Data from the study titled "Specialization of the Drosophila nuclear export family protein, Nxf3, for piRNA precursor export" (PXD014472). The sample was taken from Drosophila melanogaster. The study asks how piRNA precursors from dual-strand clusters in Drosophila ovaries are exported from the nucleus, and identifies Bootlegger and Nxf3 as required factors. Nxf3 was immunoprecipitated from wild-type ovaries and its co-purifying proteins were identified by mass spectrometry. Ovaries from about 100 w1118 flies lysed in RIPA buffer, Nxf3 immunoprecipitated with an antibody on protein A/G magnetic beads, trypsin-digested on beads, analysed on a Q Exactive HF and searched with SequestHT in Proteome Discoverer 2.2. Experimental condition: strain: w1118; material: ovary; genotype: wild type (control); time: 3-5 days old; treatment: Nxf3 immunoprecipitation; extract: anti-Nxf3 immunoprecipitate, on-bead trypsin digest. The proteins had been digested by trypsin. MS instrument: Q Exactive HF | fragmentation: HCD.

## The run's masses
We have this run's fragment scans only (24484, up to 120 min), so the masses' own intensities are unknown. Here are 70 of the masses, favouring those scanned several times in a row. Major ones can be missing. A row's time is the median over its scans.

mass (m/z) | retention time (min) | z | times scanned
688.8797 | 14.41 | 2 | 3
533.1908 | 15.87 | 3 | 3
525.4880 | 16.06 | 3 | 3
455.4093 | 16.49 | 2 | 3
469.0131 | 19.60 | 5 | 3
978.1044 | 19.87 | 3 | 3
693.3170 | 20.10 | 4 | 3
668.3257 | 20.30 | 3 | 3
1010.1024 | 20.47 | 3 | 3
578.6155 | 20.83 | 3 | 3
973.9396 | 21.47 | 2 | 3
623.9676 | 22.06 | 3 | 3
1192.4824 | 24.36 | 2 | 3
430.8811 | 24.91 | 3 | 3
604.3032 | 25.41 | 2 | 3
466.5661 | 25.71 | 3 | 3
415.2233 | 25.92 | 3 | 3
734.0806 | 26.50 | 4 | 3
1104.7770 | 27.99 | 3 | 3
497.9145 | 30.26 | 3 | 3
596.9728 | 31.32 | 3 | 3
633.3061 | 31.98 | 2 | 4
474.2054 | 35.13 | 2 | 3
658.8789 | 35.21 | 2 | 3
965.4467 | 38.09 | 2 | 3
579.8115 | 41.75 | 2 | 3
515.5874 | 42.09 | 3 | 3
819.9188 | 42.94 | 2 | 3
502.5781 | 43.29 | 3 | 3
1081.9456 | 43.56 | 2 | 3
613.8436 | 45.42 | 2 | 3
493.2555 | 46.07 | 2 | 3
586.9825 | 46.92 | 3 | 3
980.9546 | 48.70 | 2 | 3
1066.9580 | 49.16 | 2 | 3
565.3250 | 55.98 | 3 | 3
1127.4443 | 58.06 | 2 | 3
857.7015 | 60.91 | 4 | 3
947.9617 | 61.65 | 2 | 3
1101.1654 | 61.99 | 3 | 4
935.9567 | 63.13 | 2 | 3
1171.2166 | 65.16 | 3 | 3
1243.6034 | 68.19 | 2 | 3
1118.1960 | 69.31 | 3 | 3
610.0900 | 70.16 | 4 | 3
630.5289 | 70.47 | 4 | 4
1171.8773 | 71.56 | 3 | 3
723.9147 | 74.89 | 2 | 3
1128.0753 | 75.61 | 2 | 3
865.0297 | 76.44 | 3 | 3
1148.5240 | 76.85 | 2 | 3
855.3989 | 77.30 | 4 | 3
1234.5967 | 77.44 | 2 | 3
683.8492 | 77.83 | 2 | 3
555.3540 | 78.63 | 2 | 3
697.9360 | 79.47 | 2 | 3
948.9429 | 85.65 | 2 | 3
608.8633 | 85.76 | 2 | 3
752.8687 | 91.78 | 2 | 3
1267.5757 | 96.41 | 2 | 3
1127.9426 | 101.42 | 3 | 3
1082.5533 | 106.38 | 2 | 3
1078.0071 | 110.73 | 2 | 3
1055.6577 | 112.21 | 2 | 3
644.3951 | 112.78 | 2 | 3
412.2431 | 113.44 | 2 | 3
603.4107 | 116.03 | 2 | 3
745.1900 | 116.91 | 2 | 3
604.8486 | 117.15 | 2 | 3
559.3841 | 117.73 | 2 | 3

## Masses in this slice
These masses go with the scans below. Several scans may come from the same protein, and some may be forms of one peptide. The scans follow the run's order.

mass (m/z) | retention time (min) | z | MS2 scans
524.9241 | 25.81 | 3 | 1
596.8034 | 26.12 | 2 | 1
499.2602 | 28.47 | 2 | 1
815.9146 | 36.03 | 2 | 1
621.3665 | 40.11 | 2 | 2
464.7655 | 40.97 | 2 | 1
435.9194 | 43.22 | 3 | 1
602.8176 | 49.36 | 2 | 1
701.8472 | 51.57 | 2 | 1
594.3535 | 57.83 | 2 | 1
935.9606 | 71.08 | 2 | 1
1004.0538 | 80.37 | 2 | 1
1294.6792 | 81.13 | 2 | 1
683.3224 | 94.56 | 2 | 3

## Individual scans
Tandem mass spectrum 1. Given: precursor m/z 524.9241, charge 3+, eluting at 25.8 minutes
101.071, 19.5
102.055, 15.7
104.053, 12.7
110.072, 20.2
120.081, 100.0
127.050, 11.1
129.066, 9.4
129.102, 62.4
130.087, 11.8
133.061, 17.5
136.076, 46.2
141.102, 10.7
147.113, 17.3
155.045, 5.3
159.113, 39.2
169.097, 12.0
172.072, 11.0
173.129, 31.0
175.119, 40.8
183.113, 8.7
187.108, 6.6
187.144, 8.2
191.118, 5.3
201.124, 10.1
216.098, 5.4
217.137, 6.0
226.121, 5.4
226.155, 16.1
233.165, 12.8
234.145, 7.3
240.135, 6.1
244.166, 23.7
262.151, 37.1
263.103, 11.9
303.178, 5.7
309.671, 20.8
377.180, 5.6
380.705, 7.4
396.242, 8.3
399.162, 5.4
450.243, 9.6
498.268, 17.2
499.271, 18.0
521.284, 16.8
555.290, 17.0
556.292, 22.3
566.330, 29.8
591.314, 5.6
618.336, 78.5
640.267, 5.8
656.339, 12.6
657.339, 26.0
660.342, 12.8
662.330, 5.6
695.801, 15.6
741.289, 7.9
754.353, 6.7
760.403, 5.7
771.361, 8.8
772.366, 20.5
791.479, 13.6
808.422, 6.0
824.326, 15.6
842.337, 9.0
Ions assigned: y1 = 175.119; y2 = 303.178; y3 = 450.243; y4 = 521.284; y5 = 618.336; y5++ = 309.671; b4 = 399.162; b10 = 741.289; b11 = 842.337; b11-H2O = 824.326; GGG internal = 172.072; GGT internal = 216.098; imm. Q = 101.071; imm. H = 110.072; imm. F = 120.081
Ranked matches:
  SSHSGGGGGGTLPAFQR [99%]

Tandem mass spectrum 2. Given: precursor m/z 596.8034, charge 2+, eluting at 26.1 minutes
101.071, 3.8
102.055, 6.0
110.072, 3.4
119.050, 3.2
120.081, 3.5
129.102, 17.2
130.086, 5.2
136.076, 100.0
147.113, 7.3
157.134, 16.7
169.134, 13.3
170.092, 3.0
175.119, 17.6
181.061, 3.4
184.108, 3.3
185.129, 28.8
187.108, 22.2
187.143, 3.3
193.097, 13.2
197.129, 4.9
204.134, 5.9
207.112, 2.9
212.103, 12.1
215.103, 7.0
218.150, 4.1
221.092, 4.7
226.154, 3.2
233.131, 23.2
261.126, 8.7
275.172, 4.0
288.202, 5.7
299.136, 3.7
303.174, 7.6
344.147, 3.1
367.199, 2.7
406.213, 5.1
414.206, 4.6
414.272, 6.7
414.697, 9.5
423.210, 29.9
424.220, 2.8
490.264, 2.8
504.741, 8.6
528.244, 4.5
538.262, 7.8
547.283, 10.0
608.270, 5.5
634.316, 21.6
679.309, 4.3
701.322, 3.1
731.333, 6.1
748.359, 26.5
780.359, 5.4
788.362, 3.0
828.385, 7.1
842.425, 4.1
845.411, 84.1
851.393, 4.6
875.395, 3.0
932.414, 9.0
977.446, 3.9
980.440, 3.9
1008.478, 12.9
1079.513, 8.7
Ions assigned: y1 = 175.119; y4 = 490.264; y5 = 547.283; y6 = 634.316; y7 = 748.359; y8 = 845.411; y8++ = 423.210; y9 = 1008.478; y9++ = 504.741; y10 = 1079.513; b2 = 185.129; y7-NH3 = 731.333; y8-NH3 = 828.385; y8-H2O++ = 414.206; y8-NH3++ = 414.697; a2 = 157.134; PN-CO internal = 184.108; SV internal = 187.108; PN internal = 212.103; PNS internal = 299.136; imm. E = 102.055; imm. Y = 136.076
Ranked matches:
  IAYPNSGSVER [99%]

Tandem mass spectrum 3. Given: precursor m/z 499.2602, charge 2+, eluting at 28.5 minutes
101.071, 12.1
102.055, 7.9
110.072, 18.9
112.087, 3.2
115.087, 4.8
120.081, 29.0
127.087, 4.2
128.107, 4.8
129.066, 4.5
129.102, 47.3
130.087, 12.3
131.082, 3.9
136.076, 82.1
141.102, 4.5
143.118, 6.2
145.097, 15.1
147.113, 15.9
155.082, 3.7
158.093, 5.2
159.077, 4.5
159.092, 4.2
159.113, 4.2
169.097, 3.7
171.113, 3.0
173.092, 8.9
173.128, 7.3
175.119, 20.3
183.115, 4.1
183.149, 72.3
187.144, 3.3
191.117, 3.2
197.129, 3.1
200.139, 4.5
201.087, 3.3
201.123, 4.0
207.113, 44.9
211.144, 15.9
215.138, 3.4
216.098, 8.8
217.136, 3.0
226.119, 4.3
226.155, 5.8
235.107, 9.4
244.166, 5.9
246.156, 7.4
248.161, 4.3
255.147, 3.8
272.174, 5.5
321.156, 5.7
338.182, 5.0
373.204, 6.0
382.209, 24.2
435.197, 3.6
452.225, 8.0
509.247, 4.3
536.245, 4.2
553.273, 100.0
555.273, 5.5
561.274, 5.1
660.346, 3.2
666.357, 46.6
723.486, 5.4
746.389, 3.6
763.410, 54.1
Ions assigned: y1 = 175.119; y2 = 338.182; y3 = 452.225; y4 = 553.273; y5 = 666.357; y6 = 763.410; y6++ = 382.209; b2 = 235.107; y1-NH3 = 158.093; y2-NH3 = 321.156; y3-NH3 = 435.197; y4-NH3 = 536.245; y6-NH3 = 746.389; y6-H2O++ = 373.204; a2 = 207.113; AP-CO internal = 141.102; AP internal = 169.097; PI-CO internal = 183.149; IT-CO internal = 187.144; IT-H2O internal = 197.129; PI internal = 211.144; IT internal = 215.138; TN internal = 216.098; imm. R-NH3 = 112.087; imm. Y = 136.076
Ranked matches:
  YAPITNYR [99%]

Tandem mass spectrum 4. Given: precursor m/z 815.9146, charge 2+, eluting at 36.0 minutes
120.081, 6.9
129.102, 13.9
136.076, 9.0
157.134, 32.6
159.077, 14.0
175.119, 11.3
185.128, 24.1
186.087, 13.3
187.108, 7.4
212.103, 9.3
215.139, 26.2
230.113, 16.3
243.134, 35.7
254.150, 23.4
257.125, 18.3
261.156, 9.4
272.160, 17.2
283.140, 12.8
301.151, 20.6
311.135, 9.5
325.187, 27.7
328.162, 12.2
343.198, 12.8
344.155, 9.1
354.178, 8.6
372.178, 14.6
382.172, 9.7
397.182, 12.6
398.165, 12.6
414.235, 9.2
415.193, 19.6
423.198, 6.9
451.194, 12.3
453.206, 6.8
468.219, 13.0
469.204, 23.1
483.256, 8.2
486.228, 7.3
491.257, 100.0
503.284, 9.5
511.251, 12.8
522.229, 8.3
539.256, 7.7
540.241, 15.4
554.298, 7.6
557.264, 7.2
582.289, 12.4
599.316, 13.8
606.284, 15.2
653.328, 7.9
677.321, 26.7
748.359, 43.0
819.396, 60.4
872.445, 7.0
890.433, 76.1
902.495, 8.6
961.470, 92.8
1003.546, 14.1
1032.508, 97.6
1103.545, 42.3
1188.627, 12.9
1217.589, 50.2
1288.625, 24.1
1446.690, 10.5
Ions assigned: y1 = 175.119; y5 = 491.257; y6 = 606.284; y7 = 677.321; y8 = 748.359; y9 = 819.396; y10 = 890.433; y11 = 961.470; y12 = 1032.508; y13 = 1103.545; y14 = 1217.589; y15 = 1288.625; y17 = 1446.690; b2 = 185.128; b3 = 272.160; b4 = 343.198; b5 = 414.235; b7 = 599.316; b3-H2O = 254.150; b4-H2O = 325.187; b6-NH3 = 511.251; b7-NH3 = 582.289; b8-NH3 = 653.328; a2 = 157.134; SA internal = 159.077; AN internal = 186.087; SAA-H2O internal = 212.103; SAA internal = 230.113; AAN internal = 257.125; AANA internal = 328.162; SAAN internal = 344.155
Ranked matches:
  AISAANAAAAAAADGTTGR [99%]

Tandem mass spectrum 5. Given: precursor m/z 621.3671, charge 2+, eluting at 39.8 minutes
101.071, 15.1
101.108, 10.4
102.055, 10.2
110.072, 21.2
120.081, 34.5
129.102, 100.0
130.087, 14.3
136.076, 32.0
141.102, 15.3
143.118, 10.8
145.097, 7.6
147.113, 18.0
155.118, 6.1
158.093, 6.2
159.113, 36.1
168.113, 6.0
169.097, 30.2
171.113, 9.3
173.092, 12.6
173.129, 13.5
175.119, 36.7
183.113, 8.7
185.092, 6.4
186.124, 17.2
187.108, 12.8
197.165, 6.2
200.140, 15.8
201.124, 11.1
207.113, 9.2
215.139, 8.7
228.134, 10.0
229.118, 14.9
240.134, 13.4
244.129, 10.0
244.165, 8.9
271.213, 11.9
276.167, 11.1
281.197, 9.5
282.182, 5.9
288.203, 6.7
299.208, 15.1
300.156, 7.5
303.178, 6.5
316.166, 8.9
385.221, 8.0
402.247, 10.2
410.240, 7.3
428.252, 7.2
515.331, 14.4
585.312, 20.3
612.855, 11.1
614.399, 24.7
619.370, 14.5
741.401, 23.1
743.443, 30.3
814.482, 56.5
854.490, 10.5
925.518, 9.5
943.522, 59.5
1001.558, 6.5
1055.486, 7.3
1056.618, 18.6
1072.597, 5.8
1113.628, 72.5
Ions assigned: y1 = 175.119; y2 = 288.203; y3 = 402.247; y4 = 515.331; y5 = 614.399; y6 = 743.443; y7 = 814.482; y8 = 943.522; y10 = 1113.628; b2 = 186.124; b3 = 299.208; b4 = 428.252; y1-NH3 = 158.093; y3-NH3 = 385.221; y8-H2O = 925.518; b2-H2O = 168.113; b2-NH3 = 169.097; b3-H2O = 281.197; b3-NH3 = 282.182; b4-H2O = 410.240; a1 = 101.108; a3 = 271.213; parent-NH3++ = 612.855; GI-CO internal = 143.118; GI internal = 171.113; IN-CO internal = 200.140; EV-CO internal = 201.124; IN internal = 228.134; EV internal = 229.118; GIE internal = 300.156; imm. E = 102.055
Ranked matches:
  KGIEAEVINLR [99%]

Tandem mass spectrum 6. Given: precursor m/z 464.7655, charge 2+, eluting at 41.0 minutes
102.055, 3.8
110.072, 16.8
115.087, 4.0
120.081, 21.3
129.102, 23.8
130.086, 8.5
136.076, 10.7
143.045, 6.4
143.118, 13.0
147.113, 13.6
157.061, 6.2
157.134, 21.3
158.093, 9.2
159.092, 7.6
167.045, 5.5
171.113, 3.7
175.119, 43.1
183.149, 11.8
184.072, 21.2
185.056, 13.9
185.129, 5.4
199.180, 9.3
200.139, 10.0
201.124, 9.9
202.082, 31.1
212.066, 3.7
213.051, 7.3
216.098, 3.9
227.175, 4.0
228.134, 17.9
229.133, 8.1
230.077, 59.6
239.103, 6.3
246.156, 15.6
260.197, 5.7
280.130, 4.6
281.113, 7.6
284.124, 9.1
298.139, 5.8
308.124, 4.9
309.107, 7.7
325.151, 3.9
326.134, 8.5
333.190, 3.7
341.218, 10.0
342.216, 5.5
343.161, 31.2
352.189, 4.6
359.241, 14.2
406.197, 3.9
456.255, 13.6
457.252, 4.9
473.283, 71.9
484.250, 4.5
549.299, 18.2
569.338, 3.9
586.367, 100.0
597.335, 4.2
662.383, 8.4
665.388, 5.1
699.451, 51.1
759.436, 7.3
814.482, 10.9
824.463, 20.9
Ions assigned: y1 = 175.119; y2 = 246.156; y3 = 359.241; y4 = 473.283; y5 = 586.367; y6 = 699.451; y7 = 814.482; b2 = 230.077; b3 = 343.161; y1-NH3 = 158.093; y2-NH3 = 229.133; y3-NH3 = 342.216; y5-NH3 = 569.338; b2-H2O = 212.066; b2-NH3 = 213.051; b3-H2O = 325.151; b3-NH3 = 326.134; a2 = 202.082; parent-NH3++ = 456.255; IA-CO internal = 157.134; IA internal = 185.129; LL-CO internal = 199.180; LN-CO internal = 200.139; LL internal = 227.175; LN internal = 228.134; LLN internal = 341.218
Ranked matches:
  NDLLNIAR [99%]

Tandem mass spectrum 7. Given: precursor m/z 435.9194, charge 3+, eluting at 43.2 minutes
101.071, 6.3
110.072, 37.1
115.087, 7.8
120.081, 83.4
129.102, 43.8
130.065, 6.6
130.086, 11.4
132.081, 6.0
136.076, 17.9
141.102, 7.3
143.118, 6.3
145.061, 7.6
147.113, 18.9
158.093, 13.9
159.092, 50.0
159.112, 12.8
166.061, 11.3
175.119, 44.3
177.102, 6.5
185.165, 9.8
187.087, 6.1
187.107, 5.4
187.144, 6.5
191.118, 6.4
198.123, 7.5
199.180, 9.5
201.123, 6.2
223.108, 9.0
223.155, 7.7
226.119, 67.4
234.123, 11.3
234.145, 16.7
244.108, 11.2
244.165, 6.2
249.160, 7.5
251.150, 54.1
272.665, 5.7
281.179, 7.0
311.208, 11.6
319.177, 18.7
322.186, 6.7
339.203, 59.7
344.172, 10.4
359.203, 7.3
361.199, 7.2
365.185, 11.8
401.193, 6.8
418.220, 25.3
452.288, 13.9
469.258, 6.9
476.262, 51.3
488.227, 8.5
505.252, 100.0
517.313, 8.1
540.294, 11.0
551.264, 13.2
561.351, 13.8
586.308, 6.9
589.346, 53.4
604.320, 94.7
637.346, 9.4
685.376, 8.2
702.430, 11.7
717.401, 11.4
Ions assigned: y1 = 175.119; y2 = 361.199; y3 = 418.220; y4 = 505.252; y5 = 604.320; y6 = 717.401; y6++ = 359.203; b2 = 251.150; b4 = 476.262; b5 = 589.346; b6 = 702.430; y1-NH3 = 158.093; y2-NH3 = 344.172; y3-NH3 = 401.193; y4-NH3 = 488.227; y5-H2O = 586.308; a2 = 223.155; a5 = 561.351; SG internal = 145.061; VS-CO internal = 159.112; VS internal = 187.107; PQ-CO internal = 198.123; PQ internal = 226.119; GW internal = 244.108; PQI internal = 339.203; PQII internal = 452.288; imm. Q = 101.071; imm. H = 110.072; imm. W = 159.092
Ranked matches:
  LHPQIIVSGWR [99%]

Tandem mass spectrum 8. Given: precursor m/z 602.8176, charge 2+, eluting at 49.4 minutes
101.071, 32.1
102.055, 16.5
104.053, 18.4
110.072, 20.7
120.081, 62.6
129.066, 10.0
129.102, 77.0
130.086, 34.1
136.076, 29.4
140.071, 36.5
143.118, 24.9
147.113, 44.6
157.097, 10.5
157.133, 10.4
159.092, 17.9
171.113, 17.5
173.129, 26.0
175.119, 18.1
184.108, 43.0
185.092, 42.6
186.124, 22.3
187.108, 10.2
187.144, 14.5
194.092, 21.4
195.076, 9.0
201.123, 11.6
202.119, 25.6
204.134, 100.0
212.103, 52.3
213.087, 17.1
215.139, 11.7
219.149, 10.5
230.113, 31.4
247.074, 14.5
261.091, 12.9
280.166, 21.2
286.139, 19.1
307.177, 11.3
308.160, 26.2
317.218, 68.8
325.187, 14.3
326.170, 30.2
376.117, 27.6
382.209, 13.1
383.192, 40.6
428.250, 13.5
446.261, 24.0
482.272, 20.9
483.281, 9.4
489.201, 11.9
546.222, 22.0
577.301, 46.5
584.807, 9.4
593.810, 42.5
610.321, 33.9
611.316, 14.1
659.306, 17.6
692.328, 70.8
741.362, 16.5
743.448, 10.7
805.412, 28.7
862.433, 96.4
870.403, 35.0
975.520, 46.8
Ions assigned: y1 = 147.113; y2 = 204.134; y3 = 317.218; y4 = 446.261; y5 = 577.301; y6 = 692.328; y7 = 805.412; y8 = 862.433; y9 = 975.520; b2 = 230.113; y1-H2O = 129.102; y1-NH3 = 130.086; y2-H2O = 186.124; y2-NH3 = 187.108; y4-H2O = 428.250; b2-H2O = 212.103; b2-NH3 = 213.087; b3-H2O = 325.187; b3-NH3 = 326.170; b4-H2O = 382.209; b4-NH3 = 383.192; b6-H2O = 610.321; b7-H2O = 741.362; b8-H2O = 870.403; a1 = 101.071; a2 = 202.119; parent-H2O++ = 593.810; LG-CO internal = 143.118; LG internal = 171.113; TL-CO internal = 187.144; TL internal = 215.139; DM internal = 247.074; ME internal = 261.091; GLD internal = 286.139; DME internal = 376.117; LDME internal = 489.201; imm. E = 102.055; imm. M = 104.053
Ranked matches:
  QTLGLDMELGK [99%]

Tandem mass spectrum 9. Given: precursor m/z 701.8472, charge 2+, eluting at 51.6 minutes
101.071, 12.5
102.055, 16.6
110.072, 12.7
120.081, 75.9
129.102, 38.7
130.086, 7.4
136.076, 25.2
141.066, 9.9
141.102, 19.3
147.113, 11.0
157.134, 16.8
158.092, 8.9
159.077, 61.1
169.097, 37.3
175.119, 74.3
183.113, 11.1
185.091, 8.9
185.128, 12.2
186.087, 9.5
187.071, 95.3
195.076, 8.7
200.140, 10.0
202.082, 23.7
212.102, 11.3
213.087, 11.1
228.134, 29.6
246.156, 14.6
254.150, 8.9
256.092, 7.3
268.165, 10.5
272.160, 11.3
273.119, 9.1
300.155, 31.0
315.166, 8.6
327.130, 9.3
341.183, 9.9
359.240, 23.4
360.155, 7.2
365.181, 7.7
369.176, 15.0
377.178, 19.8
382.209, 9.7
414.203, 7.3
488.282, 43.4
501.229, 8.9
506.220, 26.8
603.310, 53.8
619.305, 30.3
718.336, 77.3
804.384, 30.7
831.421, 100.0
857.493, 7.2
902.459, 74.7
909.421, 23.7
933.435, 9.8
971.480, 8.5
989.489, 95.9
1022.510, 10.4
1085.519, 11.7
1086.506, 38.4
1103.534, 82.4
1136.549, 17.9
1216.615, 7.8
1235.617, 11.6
Ions assigned: y1 = 175.119; y2 = 246.156; y3 = 359.240; y4 = 488.282; y5 = 603.310; y6 = 718.336; y7 = 831.421; y8 = 902.459; y9 = 989.489; y10 = 1103.534; y11 = 1216.615; b2 = 187.071; b3 = 300.155; b4 = 414.203; b5 = 501.229; y1-NH3 = 158.092; y9-H2O = 971.480; y10-H2O = 1085.519; y10-NH3 = 1086.506; a2 = 159.077; a3 = 272.160; AL-CO internal = 157.134; AL internal = 185.128; LN-CO internal = 200.140; NS internal = 202.082; LN internal = 228.134; NSA internal = 273.119; LNS internal = 315.166; imm. E = 102.055
Ranked matches:
  DALNSALDDELAR [99%]

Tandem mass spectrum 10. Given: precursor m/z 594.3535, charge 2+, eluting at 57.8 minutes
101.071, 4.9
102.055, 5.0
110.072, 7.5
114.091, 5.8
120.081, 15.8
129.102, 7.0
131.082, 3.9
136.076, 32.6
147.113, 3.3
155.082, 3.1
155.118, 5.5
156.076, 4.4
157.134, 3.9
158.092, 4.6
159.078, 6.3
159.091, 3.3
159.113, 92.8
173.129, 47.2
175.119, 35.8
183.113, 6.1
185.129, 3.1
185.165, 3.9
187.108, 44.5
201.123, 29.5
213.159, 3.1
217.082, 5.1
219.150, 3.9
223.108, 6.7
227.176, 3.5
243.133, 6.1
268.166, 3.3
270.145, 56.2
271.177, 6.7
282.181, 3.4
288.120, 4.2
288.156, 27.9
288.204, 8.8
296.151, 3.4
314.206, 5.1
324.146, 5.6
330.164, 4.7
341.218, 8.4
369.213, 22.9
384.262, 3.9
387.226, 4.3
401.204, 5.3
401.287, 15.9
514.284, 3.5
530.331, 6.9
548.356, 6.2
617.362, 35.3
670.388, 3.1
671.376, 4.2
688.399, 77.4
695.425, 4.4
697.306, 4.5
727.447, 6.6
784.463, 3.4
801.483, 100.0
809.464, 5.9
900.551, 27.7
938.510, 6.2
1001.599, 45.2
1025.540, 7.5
Ions assigned: y1 = 175.119; y2 = 288.204; y3 = 401.287; y4 = 530.331; y5 = 617.362; y6 = 688.399; y7 = 801.483; y8 = 900.551; y9 = 1001.599; b2 = 187.108; b3 = 288.156; b4 = 387.226; y1-NH3 = 158.092; y2-NH3 = 271.177; y3-NH3 = 384.262; y6-H2O = 670.388; y6-NH3 = 671.376; y7-NH3 = 784.463; b3-H2O = 270.145; b4-H2O = 369.213; a2 = 159.113; AS-CO internal = 131.082; LA-CO internal = 157.134; AS internal = 159.078; VT-CO internal = 173.129; VT-H2O internal = 183.113; LA internal = 185.129; VL-CO internal = 185.165; VT internal = 201.123; VL internal = 213.159; SE internal = 217.082; LL internal = 227.176; EL internal = 243.133; ASE internal = 288.120; TVL internal = 314.206; SEL internal = 330.164; LASE internal = 401.204; imm. E = 102.055
Ranked matches:
  SVTVLASELLR [99%]

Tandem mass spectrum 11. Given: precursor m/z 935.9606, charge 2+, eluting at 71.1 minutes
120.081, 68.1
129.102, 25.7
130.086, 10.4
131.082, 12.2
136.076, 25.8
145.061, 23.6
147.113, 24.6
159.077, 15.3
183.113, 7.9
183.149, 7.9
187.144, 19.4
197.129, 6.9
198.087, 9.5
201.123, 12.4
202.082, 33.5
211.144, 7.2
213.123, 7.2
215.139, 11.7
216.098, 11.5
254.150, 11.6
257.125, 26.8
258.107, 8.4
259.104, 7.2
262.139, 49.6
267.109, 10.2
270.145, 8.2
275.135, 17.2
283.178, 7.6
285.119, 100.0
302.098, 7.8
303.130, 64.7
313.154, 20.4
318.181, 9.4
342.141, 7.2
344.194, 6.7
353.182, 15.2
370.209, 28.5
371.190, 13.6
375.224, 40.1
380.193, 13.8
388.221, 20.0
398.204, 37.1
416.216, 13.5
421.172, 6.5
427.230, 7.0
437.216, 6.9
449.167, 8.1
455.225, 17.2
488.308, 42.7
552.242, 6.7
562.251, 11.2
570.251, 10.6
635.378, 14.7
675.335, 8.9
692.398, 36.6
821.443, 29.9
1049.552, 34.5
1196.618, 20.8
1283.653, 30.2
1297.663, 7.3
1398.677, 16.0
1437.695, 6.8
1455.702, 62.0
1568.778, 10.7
Ions assigned: y1 = 147.113; y2 = 262.139; y3 = 375.224; y4 = 488.308; y5 = 635.378; y6 = 692.398; y7 = 821.443; y9 = 1049.552; y10 = 1196.618; y11 = 1283.653; y12 = 1398.677; y13 = 1455.702; y14 = 1568.778; b2 = 145.061; b3 = 202.082; b4 = 303.130; b5 = 416.216; y1-H2O = 129.102; y1-NH3 = 130.086; y13-H2O = 1437.695; b4-H2O = 285.119; b5-H2O = 398.204; b6-H2O = 455.225; b7-H2O = 570.251; a4 = 275.135; a5 = 388.221; GT-CO internal = 131.082; GT internal = 159.077; TL-CO internal = 187.144; TL-H2O internal = 197.129; GGT-H2O internal = 198.087; TL internal = 215.139; GGT internal = 216.098; DEG internal = 302.098; GFL internal = 318.181; DEGF internal = 449.167; imm. F = 120.081
Ranked matches:
  SGGTLGDSFLDEGFLLDK [99%]

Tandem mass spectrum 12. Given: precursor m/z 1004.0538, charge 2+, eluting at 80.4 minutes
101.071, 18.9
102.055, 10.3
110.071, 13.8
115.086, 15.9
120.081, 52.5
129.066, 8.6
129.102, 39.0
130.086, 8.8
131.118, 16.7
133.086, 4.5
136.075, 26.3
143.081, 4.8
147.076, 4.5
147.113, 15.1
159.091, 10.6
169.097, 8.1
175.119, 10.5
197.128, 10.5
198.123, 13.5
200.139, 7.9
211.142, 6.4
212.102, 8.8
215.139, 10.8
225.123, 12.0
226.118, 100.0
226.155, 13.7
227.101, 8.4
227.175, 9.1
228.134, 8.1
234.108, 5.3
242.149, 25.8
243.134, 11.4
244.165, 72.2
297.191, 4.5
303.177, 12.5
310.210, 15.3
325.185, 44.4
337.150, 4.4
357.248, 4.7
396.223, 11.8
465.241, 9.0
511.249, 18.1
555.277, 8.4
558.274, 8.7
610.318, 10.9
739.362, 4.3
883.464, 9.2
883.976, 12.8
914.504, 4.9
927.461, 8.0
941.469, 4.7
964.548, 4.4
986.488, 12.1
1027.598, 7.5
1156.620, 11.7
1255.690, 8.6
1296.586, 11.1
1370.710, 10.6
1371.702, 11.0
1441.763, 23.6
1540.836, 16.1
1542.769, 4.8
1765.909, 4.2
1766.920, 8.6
Ions assigned: y1 = 147.113; y2 = 244.165; y3 = 357.248; y8 = 914.504; y9 = 1027.598; y10 = 1156.620; y11 = 1255.690; y12 = 1370.710; y13 = 1441.763; y14 = 1540.836; y16++ = 883.464; b2 = 242.149; y1-H2O = 129.102; y1-NH3 = 130.086; y2-H2O = 226.155; b2-NH3 = 225.123; PQV internal = 325.185; PQVA internal = 396.223; PQVAD internal = 511.249; PQVADV internal = 610.318; imm. Q = 101.071; imm. E = 102.055
Ranked matches:
  LQPQVADVEIDLTDLLPK [99%]

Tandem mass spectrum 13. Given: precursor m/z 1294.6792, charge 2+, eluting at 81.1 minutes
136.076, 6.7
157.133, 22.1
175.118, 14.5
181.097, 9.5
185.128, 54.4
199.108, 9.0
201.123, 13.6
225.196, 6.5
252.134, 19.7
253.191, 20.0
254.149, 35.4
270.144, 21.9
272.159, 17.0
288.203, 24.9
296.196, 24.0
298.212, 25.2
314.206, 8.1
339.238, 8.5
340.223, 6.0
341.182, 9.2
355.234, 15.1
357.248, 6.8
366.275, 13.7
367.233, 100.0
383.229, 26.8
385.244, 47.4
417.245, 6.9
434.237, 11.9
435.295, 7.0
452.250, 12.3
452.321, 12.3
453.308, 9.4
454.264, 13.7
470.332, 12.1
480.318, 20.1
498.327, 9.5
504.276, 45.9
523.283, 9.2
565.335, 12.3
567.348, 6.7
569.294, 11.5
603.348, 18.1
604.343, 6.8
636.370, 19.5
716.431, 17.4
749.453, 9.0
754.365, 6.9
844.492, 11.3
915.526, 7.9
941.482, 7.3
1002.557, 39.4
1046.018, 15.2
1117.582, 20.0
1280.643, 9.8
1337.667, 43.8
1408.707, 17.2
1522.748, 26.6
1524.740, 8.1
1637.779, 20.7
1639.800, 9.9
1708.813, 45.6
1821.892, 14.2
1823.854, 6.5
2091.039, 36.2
Ions assigned: y1 = 175.118; y2 = 288.203; y3 = 417.245; y4 = 504.276; y5 = 603.348; y6 = 716.431; y7 = 844.492; y8 = 915.526; y9 = 1002.557; y10 = 1117.582; y11 = 1280.643; y12 = 1337.667; y13 = 1408.707; y14 = 1522.748; y15 = 1637.779; y16 = 1708.813; y17 = 1821.892; y20 = 2091.039; y20++ = 1046.018; b2 = 185.128; b3 = 298.212; b4 = 385.244; b5 = 498.327; b4-H2O = 367.233; b5-H2O = 480.318; b8-H2O = 749.453; a2 = 157.133; a4 = 357.248; a5 = 470.332; PT-H2O internal = 181.097; PT internal = 199.108; LS internal = 201.123; PTA-H2O internal = 252.134; PTA internal = 270.144; LLS-H2O internal = 296.196; LLS internal = 314.206; LPTA internal = 383.229; PTAIA internal = 454.264; PTAIAD internal = 569.294; imm. Y = 136.076
Ranked matches:
  ALLSLPTAIADNAGYDSAQLVSELR [99%]

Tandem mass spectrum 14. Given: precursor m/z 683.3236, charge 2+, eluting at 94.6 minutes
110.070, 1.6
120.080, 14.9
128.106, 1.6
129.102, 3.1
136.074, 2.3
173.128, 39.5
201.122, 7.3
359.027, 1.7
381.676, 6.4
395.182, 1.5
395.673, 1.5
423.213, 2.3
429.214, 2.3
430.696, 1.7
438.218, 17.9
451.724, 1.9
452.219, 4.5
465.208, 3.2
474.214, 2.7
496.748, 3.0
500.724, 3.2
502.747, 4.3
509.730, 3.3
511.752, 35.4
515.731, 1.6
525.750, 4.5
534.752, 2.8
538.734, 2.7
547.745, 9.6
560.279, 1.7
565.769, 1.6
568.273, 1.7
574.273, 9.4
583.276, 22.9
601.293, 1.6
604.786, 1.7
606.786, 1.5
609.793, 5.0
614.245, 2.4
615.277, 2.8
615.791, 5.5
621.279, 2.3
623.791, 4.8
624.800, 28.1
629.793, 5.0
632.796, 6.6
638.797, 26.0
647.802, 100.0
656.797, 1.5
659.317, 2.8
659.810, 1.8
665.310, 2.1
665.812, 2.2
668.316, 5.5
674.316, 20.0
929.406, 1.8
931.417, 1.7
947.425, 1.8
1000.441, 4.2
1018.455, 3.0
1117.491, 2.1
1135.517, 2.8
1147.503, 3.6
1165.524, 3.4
Ions assigned: nothing assigned
Ranked matches: no reliable match

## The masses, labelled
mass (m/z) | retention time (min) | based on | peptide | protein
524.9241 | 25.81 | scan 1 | SSHSGGGGGGTLPAFQR | srp
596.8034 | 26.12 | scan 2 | IAYPNSGSVER | srp
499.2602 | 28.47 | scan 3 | YAPITNYR | srp
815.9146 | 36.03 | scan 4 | AISAANAAAAAAADGTTGR | srp
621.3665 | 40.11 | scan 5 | KGIEAEVINLR | Pdhb
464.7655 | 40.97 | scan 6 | NDLLNIAR | CCT2
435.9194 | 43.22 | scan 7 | LHPQIIVSGWR | CCT2
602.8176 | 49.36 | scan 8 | QTLGLDMELGK | CCT2
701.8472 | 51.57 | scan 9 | DALNSALDDELAR | Pdhb
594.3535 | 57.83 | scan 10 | SVTVLASELLR | CCT2
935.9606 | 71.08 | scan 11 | SGGTLGDSFLDEGFLLDK | CCT2
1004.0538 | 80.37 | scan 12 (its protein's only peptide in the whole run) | LQPQVADVEIDLTDLLPK | ptch (rests on one peptide)
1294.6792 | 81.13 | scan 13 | ALLSLPTAIADNAGYDSAQLVSELR | CCT2
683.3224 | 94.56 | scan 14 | not assigned | -

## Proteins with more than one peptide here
- Scans 1, 2, 3 and 4: 4 peptides of Box A-binding factor (srp, P52172). These scans cover residues 612-647 and 687-705 of its 1264 residues.
- Scans 5 and 9: 2 peptides of Pyruvate dehydrogenase E1 component subunit beta, mitochondrial (Pdhb, Q7K5K3). These scans cover residues 33-45 and 255-265 of its 365 residues.
- Scans 6, 7, 8, 10, 11 and 13: 6 peptides of T-complex protein 1 subunit beta (CCT2, Q9W392). These scans cover residues 101-111, 121-131, 157-164, 205-222, 442-466 and 474-484 of its 535 residues.